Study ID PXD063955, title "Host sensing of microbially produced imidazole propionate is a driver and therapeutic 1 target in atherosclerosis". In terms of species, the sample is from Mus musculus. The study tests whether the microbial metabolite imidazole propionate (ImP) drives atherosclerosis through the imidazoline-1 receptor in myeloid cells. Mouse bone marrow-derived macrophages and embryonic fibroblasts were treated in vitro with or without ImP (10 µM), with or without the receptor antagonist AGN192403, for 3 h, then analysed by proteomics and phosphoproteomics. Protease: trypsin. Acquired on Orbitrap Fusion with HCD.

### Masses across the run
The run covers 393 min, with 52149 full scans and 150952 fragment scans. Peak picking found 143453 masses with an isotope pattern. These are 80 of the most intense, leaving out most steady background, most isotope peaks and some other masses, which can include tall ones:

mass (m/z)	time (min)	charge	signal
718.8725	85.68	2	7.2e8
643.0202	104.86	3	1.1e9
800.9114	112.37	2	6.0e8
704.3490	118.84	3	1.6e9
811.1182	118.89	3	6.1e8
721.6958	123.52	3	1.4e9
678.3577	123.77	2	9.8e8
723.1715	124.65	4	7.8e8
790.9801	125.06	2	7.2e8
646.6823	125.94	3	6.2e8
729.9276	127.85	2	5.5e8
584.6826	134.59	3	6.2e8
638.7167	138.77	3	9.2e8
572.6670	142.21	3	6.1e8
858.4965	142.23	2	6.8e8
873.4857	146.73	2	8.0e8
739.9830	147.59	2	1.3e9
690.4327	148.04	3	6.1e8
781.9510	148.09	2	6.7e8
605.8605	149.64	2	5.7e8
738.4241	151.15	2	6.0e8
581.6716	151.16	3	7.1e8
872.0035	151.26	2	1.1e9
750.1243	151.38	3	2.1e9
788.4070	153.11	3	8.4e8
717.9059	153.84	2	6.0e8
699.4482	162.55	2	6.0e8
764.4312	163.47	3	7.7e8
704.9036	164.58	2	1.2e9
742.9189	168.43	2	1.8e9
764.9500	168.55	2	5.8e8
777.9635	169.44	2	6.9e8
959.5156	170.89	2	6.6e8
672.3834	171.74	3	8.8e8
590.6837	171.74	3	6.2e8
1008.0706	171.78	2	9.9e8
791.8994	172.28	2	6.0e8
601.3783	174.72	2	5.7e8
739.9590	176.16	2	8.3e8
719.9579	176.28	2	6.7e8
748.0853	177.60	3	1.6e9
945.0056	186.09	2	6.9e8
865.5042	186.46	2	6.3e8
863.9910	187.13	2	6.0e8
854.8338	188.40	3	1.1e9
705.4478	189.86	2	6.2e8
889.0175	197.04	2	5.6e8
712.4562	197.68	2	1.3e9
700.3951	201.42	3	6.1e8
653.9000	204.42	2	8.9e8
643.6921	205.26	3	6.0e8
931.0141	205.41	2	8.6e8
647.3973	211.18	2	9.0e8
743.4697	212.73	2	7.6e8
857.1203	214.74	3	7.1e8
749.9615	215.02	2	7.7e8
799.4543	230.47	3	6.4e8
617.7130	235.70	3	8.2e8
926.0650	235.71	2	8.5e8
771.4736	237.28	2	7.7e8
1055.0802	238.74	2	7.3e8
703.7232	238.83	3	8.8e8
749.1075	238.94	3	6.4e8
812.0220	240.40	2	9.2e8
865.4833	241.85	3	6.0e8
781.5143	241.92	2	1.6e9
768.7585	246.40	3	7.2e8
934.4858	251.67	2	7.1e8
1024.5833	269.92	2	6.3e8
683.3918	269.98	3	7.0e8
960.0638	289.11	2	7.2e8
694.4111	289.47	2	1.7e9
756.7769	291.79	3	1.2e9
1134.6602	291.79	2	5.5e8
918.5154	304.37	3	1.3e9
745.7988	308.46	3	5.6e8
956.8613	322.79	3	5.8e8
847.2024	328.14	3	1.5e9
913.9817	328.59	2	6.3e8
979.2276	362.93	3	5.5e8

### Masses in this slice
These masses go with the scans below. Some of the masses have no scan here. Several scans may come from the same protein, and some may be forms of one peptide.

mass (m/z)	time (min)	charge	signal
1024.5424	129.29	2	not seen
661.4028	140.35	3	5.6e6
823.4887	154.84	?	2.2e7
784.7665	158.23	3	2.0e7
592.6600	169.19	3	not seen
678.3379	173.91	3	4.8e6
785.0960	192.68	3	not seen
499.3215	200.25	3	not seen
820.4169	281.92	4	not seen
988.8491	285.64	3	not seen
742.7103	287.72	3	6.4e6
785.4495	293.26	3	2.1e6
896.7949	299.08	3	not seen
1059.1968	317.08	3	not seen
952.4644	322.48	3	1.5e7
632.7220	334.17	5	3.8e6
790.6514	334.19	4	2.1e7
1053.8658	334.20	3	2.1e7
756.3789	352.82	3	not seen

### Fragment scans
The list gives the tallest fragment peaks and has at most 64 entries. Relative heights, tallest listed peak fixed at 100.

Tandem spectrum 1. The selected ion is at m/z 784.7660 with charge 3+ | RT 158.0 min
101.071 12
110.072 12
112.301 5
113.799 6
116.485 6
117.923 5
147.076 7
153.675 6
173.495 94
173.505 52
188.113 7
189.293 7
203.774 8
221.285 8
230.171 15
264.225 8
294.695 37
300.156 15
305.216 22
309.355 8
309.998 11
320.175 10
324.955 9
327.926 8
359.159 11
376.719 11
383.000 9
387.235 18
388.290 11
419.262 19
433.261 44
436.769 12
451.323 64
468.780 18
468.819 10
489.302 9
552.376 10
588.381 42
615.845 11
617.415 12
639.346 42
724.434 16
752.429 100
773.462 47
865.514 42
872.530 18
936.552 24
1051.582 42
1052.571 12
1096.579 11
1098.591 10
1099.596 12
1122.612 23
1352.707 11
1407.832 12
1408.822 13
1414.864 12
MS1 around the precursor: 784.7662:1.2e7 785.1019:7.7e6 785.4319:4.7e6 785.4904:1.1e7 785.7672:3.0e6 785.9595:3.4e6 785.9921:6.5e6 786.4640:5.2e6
Proposed sequence: [TMTpro]-NYGILADATEQVGQHK[TMTpro]
How sure: 99%
From: Apoptosis inhibitor 5 (Api5, O35841)
Fragment matches:
101.071 immonium Q
110.072 immonium H
294.695 y2++
300.156 internal-LAD
305.216 whole tag
359.159 internal-TEQ
387.235 y4++
419.262 b1
436.769 y5++
451.323 y1
588.381 y2
615.845 y8++
639.346 b3
724.434 a4
752.429 b4
773.462 y4
865.514 b5
872.530 y5
936.552 b6
1051.582 b7
1122.612 b8
1352.707 b10

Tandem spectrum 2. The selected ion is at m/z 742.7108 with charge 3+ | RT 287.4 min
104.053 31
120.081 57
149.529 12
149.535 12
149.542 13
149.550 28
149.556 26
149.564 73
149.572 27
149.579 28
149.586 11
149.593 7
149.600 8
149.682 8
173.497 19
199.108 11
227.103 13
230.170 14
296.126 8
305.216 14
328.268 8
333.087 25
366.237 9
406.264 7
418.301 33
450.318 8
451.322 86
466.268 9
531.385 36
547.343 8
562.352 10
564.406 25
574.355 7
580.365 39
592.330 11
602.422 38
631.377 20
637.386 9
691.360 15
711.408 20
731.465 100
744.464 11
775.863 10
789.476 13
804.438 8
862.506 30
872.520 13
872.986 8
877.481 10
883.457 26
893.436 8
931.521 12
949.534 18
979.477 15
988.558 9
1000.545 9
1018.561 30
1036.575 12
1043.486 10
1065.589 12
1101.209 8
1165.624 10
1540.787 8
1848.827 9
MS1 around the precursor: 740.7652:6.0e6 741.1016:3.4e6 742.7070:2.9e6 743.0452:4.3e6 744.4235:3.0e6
Proposed sequence: [TMTpro]-LLAEMSSFC[Carbamidomethyl]GDMEK[TMTpro]
How sure: 99%
From: Apoptosis inhibitor 5 (Api5, O35841)
Fragment matches:
104.053 immonium M
120.081 immonium F
305.216 whole tag
333.087 internal-C[Carbamidomethyl]GD
418.301 b1
451.322 y1
531.385 b2
562.352 y2-H2O
580.365 y2
602.422 b3
711.408 y3
731.465 b4
862.506 b5
883.457 y5
931.521 b6-H2O
949.534 b6
1018.561 b7-H2O
1036.575 b7
1043.486 y6
1165.624 b8-H2O
Further peaks fit a co-eluting peptide: [TMTpro]-TPAGLQVLNDYLADK[TMTpro], 3+, precursor 742.76. Ions: b3 574.355, b4 631.377, y3 637.386, b5 744.464, b6 872.520

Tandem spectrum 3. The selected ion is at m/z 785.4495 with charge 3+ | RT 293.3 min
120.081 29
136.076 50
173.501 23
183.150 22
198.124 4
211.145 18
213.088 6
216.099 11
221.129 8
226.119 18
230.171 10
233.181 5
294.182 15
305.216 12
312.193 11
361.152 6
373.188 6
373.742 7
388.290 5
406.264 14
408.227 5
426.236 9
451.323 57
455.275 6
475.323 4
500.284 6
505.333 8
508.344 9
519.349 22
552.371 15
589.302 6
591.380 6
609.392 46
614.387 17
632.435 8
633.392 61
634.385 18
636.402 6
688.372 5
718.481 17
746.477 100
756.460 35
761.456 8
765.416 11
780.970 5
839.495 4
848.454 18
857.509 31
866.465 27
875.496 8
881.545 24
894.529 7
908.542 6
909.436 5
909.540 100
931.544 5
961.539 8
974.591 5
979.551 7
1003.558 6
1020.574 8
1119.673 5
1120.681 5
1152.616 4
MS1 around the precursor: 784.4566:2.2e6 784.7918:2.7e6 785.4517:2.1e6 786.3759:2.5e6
Proposed sequence: [TMTpro]-TINLYPLTNYTFGTK[TMTpro]
How sure: 99%
From: Cleavage and polyadenylation specificity factor subunit 5 (Nudt21, Q9CQF3)
Fragment matches:
120.081 immonium F
136.076 immonium Y
183.150 internal-PL-CO
211.145 internal-PL
216.099 internal-TN
294.182 internal-PLT-H2O
305.216 whole tag
312.193 internal-PLT
406.264 b1
426.236 internal-PLTN
451.323 y1
519.349 b2
552.371 y2
589.302 internal-PLTNY
591.380 y3-H2O
609.392 y3
633.392 b3
718.481 a4
746.477 b4
756.460 y4
839.495 y5-H2O
857.509 y5
881.545 a5
909.540 b5
1020.574 y6
1119.673 b7
1120.681 b7 M+1
Further peaks fit a co-eluting peptide: [TMTpro]-SIEMTIPQFQNFYK[TMTpro], 3+, precursor 785.43. Ions: b2 505.333, y2 614.387, y3 761.456, b4 765.416, b5 866.465, y4 875.496, b6 979.551, y5 1003.558

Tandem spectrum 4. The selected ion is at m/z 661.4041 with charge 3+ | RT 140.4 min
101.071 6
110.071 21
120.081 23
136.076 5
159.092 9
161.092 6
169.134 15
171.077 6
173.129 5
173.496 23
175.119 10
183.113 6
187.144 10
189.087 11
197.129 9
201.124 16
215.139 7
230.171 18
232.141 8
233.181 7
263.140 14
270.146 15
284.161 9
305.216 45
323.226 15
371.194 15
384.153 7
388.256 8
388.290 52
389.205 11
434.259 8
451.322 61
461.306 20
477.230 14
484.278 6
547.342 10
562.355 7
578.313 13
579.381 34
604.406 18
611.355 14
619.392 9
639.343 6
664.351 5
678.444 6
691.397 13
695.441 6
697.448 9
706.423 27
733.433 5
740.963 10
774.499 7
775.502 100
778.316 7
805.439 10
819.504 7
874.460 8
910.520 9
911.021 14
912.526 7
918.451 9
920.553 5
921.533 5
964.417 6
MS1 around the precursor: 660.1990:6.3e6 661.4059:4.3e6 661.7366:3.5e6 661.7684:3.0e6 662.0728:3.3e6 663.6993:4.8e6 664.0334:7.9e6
Proposed sequence: STVTLSWK[TMTpro]PVQK[TMTpro]
How sure: 99%
From: Apoptosis inhibitor 5 (Api5, O35841)
Fragment matches:
101.071 immonium Q
159.092 immonium W
161.092 a2
171.077 b2-H2O
189.087 b2
270.146 b3-H2O
305.216 whole tag
371.194 b4-H2O
388.256 y4++
389.205 b4
451.322 y1
484.278 b5-H2O
562.355 y2-NH3
579.381 y2
604.406 y5++
678.444 y3
697.448 y6++
706.423 internal-SWK[TMTpro]
740.963 y7++
775.502 y4
819.504 internal-LSWK[TMTpro]

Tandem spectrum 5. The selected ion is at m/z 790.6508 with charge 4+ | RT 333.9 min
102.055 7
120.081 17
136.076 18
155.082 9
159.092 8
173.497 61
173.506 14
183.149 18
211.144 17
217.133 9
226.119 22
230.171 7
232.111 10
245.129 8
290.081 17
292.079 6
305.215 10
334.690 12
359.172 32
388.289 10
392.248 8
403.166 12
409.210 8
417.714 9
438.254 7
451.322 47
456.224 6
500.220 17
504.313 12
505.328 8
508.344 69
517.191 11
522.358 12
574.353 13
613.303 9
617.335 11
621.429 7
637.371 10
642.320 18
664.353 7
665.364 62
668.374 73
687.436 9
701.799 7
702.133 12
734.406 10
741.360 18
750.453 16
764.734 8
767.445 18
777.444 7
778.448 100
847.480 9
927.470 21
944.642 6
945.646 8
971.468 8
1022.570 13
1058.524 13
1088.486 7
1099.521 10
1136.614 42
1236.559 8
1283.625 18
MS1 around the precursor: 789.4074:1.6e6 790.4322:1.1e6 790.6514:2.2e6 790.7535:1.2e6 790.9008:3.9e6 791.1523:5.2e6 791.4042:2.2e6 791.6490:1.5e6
Proposed sequence: [TMTpro]-SLC[Carbamidomethyl]IPFNPLC[Carbamidomethyl]ELQPGAMC[Carbamidomethyl]VC[Carbamidomethyl]GK[TMTpro]
How sure: 99%
From: Bifunctional glutamate/proline--tRNA ligase (Eprs1, Q8CGC7)
Fragment matches:
102.055 immonium E
120.081 immonium F
155.082 internal-PG
183.149 internal-IP-CO
211.144 internal-IP
217.133 internal-PF-CO
226.119 internal-QP
245.129 internal-PF
290.081 internal-C[Carbamidomethyl]E
292.079 internal-MC[Carbamidomethyl]
305.215 whole tag
334.690 y3++
359.172 internal-PFN
392.248 b1
403.166 internal-LC[Carbamidomethyl]E
451.322 y1
456.224 internal-PFNP
500.220 internal-PLC[Carbamidomethyl]E
505.328 b2
508.344 y2
517.191 internal-PGAMC[Carbamidomethyl]
613.303 internal-PLC[Carbamidomethyl]EL
637.371 a3
642.320 y9++
665.364 b3
668.374 y3
741.360 internal-PLC[Carbamidomethyl]ELQ
750.453 a4
767.445 y4
778.448 b4
927.470 y5
1022.570 b6
1058.524 y6
1136.614 b7
1283.625 y9

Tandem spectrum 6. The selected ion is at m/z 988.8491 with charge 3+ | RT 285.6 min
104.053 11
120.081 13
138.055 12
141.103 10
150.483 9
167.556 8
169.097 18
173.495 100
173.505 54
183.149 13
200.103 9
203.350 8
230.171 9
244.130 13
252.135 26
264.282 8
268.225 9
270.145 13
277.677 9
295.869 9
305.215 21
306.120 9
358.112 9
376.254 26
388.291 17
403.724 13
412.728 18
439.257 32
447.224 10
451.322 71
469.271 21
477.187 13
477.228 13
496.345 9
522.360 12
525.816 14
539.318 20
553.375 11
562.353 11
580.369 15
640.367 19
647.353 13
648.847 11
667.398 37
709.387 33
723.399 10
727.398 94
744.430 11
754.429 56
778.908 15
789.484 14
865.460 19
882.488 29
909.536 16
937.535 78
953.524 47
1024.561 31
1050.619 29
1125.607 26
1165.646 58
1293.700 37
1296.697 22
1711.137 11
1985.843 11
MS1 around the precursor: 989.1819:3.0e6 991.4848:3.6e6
Proposed sequence: [TMTpro]-AYTSPLIDMFNNPATAAQSSEK[TMTpro]
How sure: 99%
From: BAR/IMD domain-containing adapter protein 2-like 1 (Baiap2l1, Q9DBJ3)
Fragment matches:
104.053 immonium M
120.081 immonium F
141.103 internal-PA-CO
169.097 internal-PA
200.103 internal-AQ
244.130 internal-ATA
252.135 internal-PAT-H2O
270.145 internal-PAT
305.215 whole tag
376.254 b1
439.257 internal-PLID
451.322 y1
539.318 b2
562.353 y2-H2O
580.369 y2
640.367 b3
647.353 y10++
667.398 y3
709.387 b4-H2O
727.398 b4
754.429 y4
865.460 y5-NH3
882.488 y5
909.536 a6
937.535 b6
953.524 y6
1024.561 y7
1050.619 b7
1125.607 y8
1165.646 b8
1293.700 y10
1296.697 b9

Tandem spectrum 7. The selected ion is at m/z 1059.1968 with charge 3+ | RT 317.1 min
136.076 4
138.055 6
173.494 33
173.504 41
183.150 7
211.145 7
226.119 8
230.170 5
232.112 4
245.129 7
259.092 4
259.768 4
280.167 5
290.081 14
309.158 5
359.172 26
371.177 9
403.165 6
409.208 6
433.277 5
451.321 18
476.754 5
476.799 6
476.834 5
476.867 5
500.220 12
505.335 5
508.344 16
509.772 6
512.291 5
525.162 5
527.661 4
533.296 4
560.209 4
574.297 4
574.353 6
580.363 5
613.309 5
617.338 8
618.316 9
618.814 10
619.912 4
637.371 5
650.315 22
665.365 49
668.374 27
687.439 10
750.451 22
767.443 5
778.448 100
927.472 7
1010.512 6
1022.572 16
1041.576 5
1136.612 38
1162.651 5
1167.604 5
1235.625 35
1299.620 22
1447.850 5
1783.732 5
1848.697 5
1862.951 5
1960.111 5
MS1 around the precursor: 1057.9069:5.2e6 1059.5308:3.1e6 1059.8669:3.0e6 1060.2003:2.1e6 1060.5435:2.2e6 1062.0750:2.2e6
Compared with scan 5, this peptide measures about 15.99 Da heavier. Recurring here: scan 5's b4, b6, b7, y1, y2, y3, y4 and y5. Moved by the same mass, divided by the ion's charge: that scan's y9 to 1299.620, y9++ to 650.315.
Proposed sequence: [TMTpro]-SLC[Carbamidomethyl]IPFNPLC[Carbamidomethyl]ELQPGAM[Oxidation]C[Carbamidomethyl]VC[Carbamidomethyl]GK[TMTpro]
How sure: 99%
From: Bifunctional glutamate/proline--tRNA ligase (Eprs1, Q8CGC7)
Fragment matches:
183.150 internal-IP-CO
211.145 internal-IP
226.119 internal-QP
245.129 internal-PF
290.081 internal-C[Carbamidomethyl]E
359.172 internal-PFN
371.177 internal-C[Carbamidomethyl]IP
403.165 internal-LC[Carbamidomethyl]E
451.321 y1
500.220 internal-PLC[Carbamidomethyl]E
505.335 b2
508.344 y2
618.316 y9-CH4SO++
618.814 y9-CH4SO++ M+1
637.371 a3
650.315 y9++
665.365 b3
668.374 y3
750.451 a4
767.443 y4
778.448 b4
927.472 y5
1010.512 y6-CH4SO
1022.572 b6
1136.612 b7
1235.625 y9-CH4SO
1299.620 y9

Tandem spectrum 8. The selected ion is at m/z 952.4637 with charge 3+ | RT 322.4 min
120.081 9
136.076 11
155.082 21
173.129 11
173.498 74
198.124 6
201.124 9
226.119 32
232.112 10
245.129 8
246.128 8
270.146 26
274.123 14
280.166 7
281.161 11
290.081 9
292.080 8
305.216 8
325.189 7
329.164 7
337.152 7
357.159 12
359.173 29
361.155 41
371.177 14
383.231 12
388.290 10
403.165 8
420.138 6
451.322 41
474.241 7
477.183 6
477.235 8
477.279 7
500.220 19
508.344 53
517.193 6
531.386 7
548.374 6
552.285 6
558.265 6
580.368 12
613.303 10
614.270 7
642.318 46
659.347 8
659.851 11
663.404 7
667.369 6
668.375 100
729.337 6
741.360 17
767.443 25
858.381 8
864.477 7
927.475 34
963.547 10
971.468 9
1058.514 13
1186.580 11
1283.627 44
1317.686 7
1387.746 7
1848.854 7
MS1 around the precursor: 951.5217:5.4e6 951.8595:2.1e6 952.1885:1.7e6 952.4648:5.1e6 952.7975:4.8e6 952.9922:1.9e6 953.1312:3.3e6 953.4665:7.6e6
Compared with scan 5, this peptide measures about 304.20 Da lighter. Recurring here: that scan's y1, y2, y3, y4, y5, y6, y9 and y9++. Moved by the same mass: scan 5's b2 to 201.124, b3 to 361.155, b4 to 474.241.
Proposed sequence: SLC[Carbamidomethyl]IPFNPLC[Carbamidomethyl]ELQPGAMC[Carbamidomethyl]VC[Carbamidomethyl]GK[TMTpro]
How sure: 99%
From: Bifunctional glutamate/proline--tRNA ligase (Eprs1, Q8CGC7)
Fragment matches:
120.081 immonium F
155.082 internal-PG
173.129 a2
198.124 internal-QP-CO
201.124 b2
226.119 internal-QP
245.129 internal-PF
246.128 internal-LC[Carbamidomethyl]-CO
274.123 internal-LC[Carbamidomethyl]
290.081 internal-C[Carbamidomethyl]E
292.080 internal-MC[Carbamidomethyl]
305.216 whole tag
325.189 internal-NPL
357.159 internal-PGAM
359.173 internal-PFN
361.155 b3
371.177 internal-C[Carbamidomethyl]IP
403.165 internal-LC[Carbamidomethyl]E
420.138 internal-C[Carbamidomethyl]VC[Carbamidomethyl]
451.322 y1
474.241 b4
500.220 internal-PLC[Carbamidomethyl]E
508.344 y2
517.193 internal-PGAMC[Carbamidomethyl]
613.303 internal-PLC[Carbamidomethyl]EL
642.318 y9++
668.375 y3
729.337 internal-PFNPLC[Carbamidomethyl]
741.360 internal-PLC[Carbamidomethyl]ELQ
767.443 y4
927.475 y5
1058.514 y6
1186.580 y8
1283.627 y9

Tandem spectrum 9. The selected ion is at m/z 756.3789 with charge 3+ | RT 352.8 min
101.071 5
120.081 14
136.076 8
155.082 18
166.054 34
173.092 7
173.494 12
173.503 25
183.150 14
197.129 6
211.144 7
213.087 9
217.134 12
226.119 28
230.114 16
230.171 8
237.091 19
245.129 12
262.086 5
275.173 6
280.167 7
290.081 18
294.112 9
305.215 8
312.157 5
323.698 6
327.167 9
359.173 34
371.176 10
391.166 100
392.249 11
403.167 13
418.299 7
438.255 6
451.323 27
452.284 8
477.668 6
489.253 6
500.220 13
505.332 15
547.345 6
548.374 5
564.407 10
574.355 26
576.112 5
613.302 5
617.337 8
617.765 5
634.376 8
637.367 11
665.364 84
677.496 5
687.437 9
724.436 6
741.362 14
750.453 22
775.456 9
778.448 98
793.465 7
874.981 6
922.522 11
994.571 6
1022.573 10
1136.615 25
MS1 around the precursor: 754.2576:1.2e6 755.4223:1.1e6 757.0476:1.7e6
Relative to scan 7, this peptide measures about 908.45 Da lighter. Recurring here: that scan's b2, b3, b4, b6 and b7. Moved by the same mass: that scan's y9 to 391.166 (y4 here).
Proposed sequence: [TMTpro]-SLC[Carbamidomethyl]IPFNPLC[Carbamidomethyl]ELQPGAM[Oxidation]
How sure: 99%
From: Bifunctional glutamate/proline--tRNA ligase (Eprs1, Q8CGC7)
Fragment matches:
101.071 immonium Q
120.081 immonium F
155.082 internal-PG
166.054 y1
173.092 y2-CH4SO
183.150 internal-IP-CO
211.144 internal-IP
217.134 internal-PF-CO
226.119 internal-QP
230.114 y3-CH4SO
237.091 y2
245.129 internal-PF
262.086 internal-C[Carbamidomethyl]E-CO
290.081 internal-C[Carbamidomethyl]E
294.112 y3
305.215 whole tag
327.167 y4-CH4SO
359.173 internal-PFN
371.176 internal-C[Carbamidomethyl]IP
391.166 y4
392.249 b1
403.167 internal-LC[Carbamidomethyl]E
500.220 internal-PLC[Carbamidomethyl]E
505.332 b2
613.302 internal-PLC[Carbamidomethyl]EL
637.367 a3
665.364 b3
741.362 internal-PLC[Carbamidomethyl]ELQ
750.453 a4
778.448 b4
994.571 a6
1022.573 b6
1136.615 b7

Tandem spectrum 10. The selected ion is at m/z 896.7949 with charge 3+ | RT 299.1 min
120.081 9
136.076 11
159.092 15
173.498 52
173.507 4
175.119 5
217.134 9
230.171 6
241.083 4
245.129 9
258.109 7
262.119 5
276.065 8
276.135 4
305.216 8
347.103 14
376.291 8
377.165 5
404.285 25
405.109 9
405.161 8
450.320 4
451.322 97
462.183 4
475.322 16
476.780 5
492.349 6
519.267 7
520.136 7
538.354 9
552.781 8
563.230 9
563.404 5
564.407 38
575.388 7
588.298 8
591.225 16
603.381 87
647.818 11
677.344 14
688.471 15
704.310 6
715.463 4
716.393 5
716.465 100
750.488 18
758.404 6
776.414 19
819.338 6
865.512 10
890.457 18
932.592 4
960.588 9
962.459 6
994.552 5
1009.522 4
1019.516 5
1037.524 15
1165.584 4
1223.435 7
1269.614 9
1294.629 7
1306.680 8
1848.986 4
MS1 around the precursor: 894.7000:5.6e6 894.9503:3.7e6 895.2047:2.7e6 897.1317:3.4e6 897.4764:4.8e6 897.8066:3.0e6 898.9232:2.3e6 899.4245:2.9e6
Proposed sequence: [TMTpro]-VAQIPFC[Carbamidomethyl]GEIDC[Carbamidomethyl]EDWIK[TMTpro]
How sure: 99%
From: Bifunctional glutamate/proline--tRNA ligase (Eprs1, Q8CGC7)
Fragment matches:
120.081 immonium F
159.092 immonium W
217.134 internal-PF-CO
245.129 internal-PF
276.065 internal-DC[Carbamidomethyl]
305.216 whole tag
347.103 internal-C[Carbamidomethyl]GE
376.291 a1
404.285 b1
405.109 internal-DC[Carbamidomethyl]E
405.161 internal-PFC[Carbamidomethyl]
451.322 y1
462.183 internal-PFC[Carbamidomethyl]G
475.322 b2
520.136 internal-DC[Carbamidomethyl]ED
564.407 y2
575.388 a3
591.225 internal-PFC[Carbamidomethyl]GE
603.381 b3
688.471 a4
704.310 internal-PFC[Carbamidomethyl]GEI
716.465 b4
750.488 y3
865.512 y4
932.592 a6
960.588 b6
994.552 y5
1269.614 y7
1306.680 b9

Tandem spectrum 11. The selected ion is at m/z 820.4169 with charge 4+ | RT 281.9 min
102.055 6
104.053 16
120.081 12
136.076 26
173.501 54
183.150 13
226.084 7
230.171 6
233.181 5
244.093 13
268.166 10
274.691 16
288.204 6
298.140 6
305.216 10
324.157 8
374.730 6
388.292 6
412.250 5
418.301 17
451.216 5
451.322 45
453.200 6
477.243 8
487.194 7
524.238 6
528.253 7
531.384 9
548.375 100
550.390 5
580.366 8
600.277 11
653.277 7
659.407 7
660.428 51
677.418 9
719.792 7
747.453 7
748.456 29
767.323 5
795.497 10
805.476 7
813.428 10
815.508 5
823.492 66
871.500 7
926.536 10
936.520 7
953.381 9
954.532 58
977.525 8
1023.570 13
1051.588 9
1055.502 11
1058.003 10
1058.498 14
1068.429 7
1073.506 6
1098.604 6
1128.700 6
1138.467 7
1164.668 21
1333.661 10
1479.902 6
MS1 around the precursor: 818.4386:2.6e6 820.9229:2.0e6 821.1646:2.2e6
Proposed sequence: [TMTpro]-LLEYMPLPPEEAENGENAGNEEPK[TMTpro]
How sure: 90%
From: Apoptosis inhibitor 5 (Api5, O35841)
Fragment matches:
102.055 immonium E
104.053 immonium M
136.076 immonium Y
226.084 internal-EN-H2O
244.093 internal-EN
274.691 y2++
305.216 whole tag
324.157 internal-PPE
418.301 b1
451.322 y1
453.200 internal-PPEE
524.238 internal-PPEEA
531.384 b2
548.375 y2
653.277 internal-PPEEAE
659.407 y3-H2O
660.428 b3
677.418 y3
795.497 a4
805.476 b4-H2O
823.492 b4
926.536 a5
936.520 b5-H2O
954.532 b5
977.525 y6
1051.588 b6
1058.003 y17++
1058.498 y17++ M+1
1164.668 b7

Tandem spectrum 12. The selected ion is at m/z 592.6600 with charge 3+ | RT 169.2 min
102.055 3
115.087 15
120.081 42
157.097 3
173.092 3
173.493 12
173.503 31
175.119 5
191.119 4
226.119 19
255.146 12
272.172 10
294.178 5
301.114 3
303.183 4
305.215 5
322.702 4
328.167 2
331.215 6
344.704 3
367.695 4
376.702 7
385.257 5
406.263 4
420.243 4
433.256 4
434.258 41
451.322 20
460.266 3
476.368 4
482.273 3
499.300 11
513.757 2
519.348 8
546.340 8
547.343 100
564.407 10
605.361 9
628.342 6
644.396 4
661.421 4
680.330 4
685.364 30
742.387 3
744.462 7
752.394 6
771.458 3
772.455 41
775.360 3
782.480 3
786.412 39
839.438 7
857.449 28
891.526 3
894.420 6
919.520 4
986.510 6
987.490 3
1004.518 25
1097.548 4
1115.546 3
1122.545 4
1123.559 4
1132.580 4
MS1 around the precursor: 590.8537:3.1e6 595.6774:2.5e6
Proposed sequence: [TMTpro]-ELPQFATGENLPR
How sure: 99%
From: Apoptosis inhibitor 5 (Api5, O35841)
Fragment matches:
102.055 immonium E
120.081 immonium F
173.092 internal-AT
175.119 y1
226.119 internal-PQ
255.146 y2-NH3
272.172 y2
301.114 internal-GEN
305.215 whole tag
385.257 y3
406.263 a1
434.258 b1
482.273 y4-NH3
499.300 y4
519.348 a2
547.343 b2
628.342 y5
644.396 b3
685.364 y6
744.462 a4
772.455 b4
786.412 y7
839.438 y8-H2O
857.449 y8
891.526 a5
919.520 b5
986.510 y9-H2O
987.490 y9-NH3
1004.518 y9
1115.546 y10-NH3
1132.580 y10

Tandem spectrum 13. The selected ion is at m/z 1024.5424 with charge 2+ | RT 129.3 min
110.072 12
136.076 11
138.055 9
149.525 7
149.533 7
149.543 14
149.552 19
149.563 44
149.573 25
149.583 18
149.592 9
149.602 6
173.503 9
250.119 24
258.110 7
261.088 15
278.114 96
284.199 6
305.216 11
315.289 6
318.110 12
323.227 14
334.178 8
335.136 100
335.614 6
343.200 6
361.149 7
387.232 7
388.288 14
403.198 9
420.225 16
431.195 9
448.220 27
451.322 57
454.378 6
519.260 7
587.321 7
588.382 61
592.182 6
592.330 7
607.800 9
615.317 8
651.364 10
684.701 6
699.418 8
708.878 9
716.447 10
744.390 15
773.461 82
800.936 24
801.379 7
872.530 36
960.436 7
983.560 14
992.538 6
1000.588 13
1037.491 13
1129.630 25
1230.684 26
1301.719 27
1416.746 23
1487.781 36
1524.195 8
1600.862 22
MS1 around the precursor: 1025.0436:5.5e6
Compared with scan 1, the neutral mass is about 304.21 Da lighter. The peaks in common include that scan's y1, y2, y4 and y5. Shifted by that mass: that scan's b3 to 335.136, b4 to 448.220.
Proposed sequence: NYGILADATEQVGQHK[TMTpro]
How sure: 99%
From: Apoptosis inhibitor 5 (Api5, O35841)
Fragment matches:
110.072 immonium H
136.076 immonium Y
250.119 a2
258.110 internal-EQ
261.088 b2-NH3
278.114 b2
284.199 internal-GIL
305.216 whole tag
318.110 b3-NH3
334.178 internal-YGI
335.136 b3
420.225 a4
431.195 b4-NH3
448.220 b4
451.322 y1
588.382 y2
615.317 b6-NH3
651.364 y9++
699.418 y3-NH3
708.878 y10++
716.447 y3
744.390 y11++
773.461 y4
800.936 y12++
801.379 b8-NH3
872.530 y5
983.560 y6-NH3
1000.588 y6
1129.630 y7
1230.684 y8
1301.719 y9
1416.746 y10
1487.781 y11
1600.862 y12

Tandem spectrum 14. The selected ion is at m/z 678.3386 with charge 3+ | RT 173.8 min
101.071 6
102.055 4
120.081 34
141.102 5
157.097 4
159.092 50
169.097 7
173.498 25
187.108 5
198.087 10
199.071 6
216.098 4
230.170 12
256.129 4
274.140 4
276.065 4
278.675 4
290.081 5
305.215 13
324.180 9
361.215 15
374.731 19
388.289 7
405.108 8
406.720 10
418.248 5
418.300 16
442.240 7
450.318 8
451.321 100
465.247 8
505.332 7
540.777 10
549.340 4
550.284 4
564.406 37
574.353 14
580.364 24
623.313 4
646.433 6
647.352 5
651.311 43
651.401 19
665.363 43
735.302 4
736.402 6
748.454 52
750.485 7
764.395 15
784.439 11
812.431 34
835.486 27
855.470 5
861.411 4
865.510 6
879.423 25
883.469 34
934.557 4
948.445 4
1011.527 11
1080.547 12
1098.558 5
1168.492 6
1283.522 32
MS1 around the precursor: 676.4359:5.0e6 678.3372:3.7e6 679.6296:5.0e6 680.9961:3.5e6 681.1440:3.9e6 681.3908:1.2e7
Relative to scan 10, the neutral mass is about 655.37 Da lighter. Recurring here: scan 10's y1, y2, y3 and y4. Moved by the same mass: that scan's b9 to 651.311 (b3 here).
Proposed sequence: [TMTpro]-C[Carbamidomethyl]GEIDC[Carbamidomethyl]EDWIK[TMTpro]
How sure: 99%
From: Bifunctional glutamate/proline--tRNA ligase (Eprs1, Q8CGC7)
Fragment matches:
102.055 immonium E
159.092 immonium W
305.215 whole tag
405.108 internal-DC[Carbamidomethyl]E
451.321 y1
465.247 b1
564.406 y2
623.313 a3
651.311 b3
736.402 a4
750.485 y3
764.395 b4
861.411 b5-H2O
865.510 y4
879.423 b5
1168.492 b7
1283.522 b8

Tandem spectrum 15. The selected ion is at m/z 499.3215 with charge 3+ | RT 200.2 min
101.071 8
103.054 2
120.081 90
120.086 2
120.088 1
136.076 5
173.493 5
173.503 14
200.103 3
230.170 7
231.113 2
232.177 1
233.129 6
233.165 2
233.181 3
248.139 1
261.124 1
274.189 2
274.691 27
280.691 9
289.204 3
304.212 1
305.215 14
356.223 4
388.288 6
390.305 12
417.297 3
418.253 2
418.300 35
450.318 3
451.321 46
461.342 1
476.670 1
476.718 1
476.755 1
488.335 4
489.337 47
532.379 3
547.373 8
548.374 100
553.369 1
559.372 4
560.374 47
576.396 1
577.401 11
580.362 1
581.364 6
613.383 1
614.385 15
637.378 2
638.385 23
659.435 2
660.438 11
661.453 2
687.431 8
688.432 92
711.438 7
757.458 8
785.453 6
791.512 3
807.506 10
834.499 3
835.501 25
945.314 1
Proposed sequence: [TMTpro]-LAAQFIPK[TMTpro]
How sure: 99%
From: Apoptosis inhibitor 5 (Api5, O35841)
Fragment matches:
101.071 immonium Q
120.081 immonium F
200.103 internal-AQ
274.691 y2++
305.215 whole tag
390.305 a1
418.300 b1
451.321 y1
461.342 a2
489.337 b2
532.379 a3
548.374 y2
560.374 b3
660.438 a4
661.453 y3
688.432 b4
807.506 a5
835.501 b5

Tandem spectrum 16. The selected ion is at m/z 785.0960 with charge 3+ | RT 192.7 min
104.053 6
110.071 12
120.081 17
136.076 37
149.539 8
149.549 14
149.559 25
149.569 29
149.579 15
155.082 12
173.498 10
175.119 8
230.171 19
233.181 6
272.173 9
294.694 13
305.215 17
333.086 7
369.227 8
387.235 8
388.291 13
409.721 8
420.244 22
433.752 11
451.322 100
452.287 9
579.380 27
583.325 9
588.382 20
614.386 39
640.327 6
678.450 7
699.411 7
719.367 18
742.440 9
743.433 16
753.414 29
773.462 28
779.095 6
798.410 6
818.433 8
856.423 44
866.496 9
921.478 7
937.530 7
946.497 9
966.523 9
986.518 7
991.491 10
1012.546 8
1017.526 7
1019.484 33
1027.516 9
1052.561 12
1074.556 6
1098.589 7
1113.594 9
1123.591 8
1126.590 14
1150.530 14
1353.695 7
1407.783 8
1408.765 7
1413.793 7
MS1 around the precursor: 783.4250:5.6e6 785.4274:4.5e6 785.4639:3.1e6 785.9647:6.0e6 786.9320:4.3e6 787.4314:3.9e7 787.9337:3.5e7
Relative to scan 1, the neutral mass is about 0.99 Da heavier. Recurring here: scan 1's y1, y2, y2++, y4 and y4++. Moved by the same mass: that scan's b1 to 420.244, b3 to 640.327, b4 to 753.414, b5 to 866.496, b6 to 937.530.
Proposed sequence: [TMTpro]-N[Deamidated]YGILADATEQVGQHK[TMTpro]
How sure: 99%
From: Apoptosis inhibitor 5 (Api5, O35841)
Fragment matches:
110.071 immonium H
136.076 immonium Y
294.694 y2++
305.215 whole tag
387.235 y4++
420.244 b1
451.322 y1
588.382 y2
640.327 b3
699.411 y3-NH3
753.414 b4
773.462 y4
779.095 precursor-H2O+++
866.496 b5
937.530 b6
1052.561 b7
1123.591 b8
1353.695 b10

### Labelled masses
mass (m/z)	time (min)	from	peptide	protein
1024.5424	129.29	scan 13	NYGILADATEQVGQHK[TMTpro]	Api5
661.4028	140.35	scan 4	STVTLSWK[TMTpro]PVQK[TMTpro]	Api5
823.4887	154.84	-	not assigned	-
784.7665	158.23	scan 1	[TMTpro]-NYGILADATEQVGQHK[TMTpro]	Api5
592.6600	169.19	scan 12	[TMTpro]-ELPQFATGENLPR	Api5
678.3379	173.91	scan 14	[TMTpro]-C[Carbamidomethyl]GEIDC[Carbamidomethyl]EDWIK[TMTpro]	Eprs1
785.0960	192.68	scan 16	[TMTpro]-N[Deamidated]YGILADATEQVGQHK[TMTpro]	Api5
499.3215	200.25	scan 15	[TMTpro]-LAAQFIPK[TMTpro]	Api5
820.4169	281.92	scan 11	[TMTpro]-LLEYMPLPPEEAENGENAGNEEPK[TMTpro]	Api5
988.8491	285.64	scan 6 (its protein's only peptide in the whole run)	[TMTpro]-AYTSPLIDMFNNPATAAQSSEK[TMTpro]	Baiap2l1 (rests on one peptide)
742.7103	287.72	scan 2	[TMTpro]-LLAEMSSFC[Carbamidomethyl]GDMEK[TMTpro]	Api5
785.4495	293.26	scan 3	[TMTpro]-TINLYPLTNYTFGTK[TMTpro]	Nudt21
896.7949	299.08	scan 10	[TMTpro]-VAQIPFC[Carbamidomethyl]GEIDC[Carbamidomethyl]EDWIK[TMTpro]	Eprs1
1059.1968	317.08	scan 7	[TMTpro]-SLC[Carbamidomethyl]IPFNPLC[Carbamidomethyl]ELQPGAM[Oxidation]C[Carbamidomethyl]VC[Carbamidomethyl]GK[TMTpro]	Eprs1
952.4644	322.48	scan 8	SLC[Carbamidomethyl]IPFNPLC[Carbamidomethyl]ELQPGAMC[Carbamidomethyl]VC[Carbamidomethyl]GK[TMTpro]	Eprs1
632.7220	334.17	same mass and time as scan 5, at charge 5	[TMTpro]-SLC[Carbamidomethyl]IPFNPLC[Carbamidomethyl]ELQPGAMC[Carbamidomethyl]VC[Carbamidomethyl]GK[TMTpro]	Eprs1
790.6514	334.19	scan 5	[TMTpro]-SLC[Carbamidomethyl]IPFNPLC[Carbamidomethyl]ELQPGAMC[Carbamidomethyl]VC[Carbamidomethyl]GK[TMTpro]	Eprs1
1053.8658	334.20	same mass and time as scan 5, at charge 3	[TMTpro]-SLC[Carbamidomethyl]IPFNPLC[Carbamidomethyl]ELQPGAMC[Carbamidomethyl]VC[Carbamidomethyl]GK[TMTpro]	Eprs1
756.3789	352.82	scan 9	[TMTpro]-SLC[Carbamidomethyl]IPFNPLC[Carbamidomethyl]ELQPGAM[Oxidation]	Eprs1

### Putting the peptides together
- Scans 1, 2, 4, 11, 12, 13, 15 and 16: 6 peptides of Apoptosis inhibitor 5 (Api5, O35841). These scans cover residues 10-25, 44-51, 85-97, 289-302, 314-337 and 437-448 of its 504 residues.
- Scans 5, 7, 8, 9, 10 and 14: 4 peptides of Bifunctional glutamate/proline--tRNA ligase (Eprs1, Q8CGC7). These scans cover residues 1442-1458 and 1478-1499 of its 1512 residues.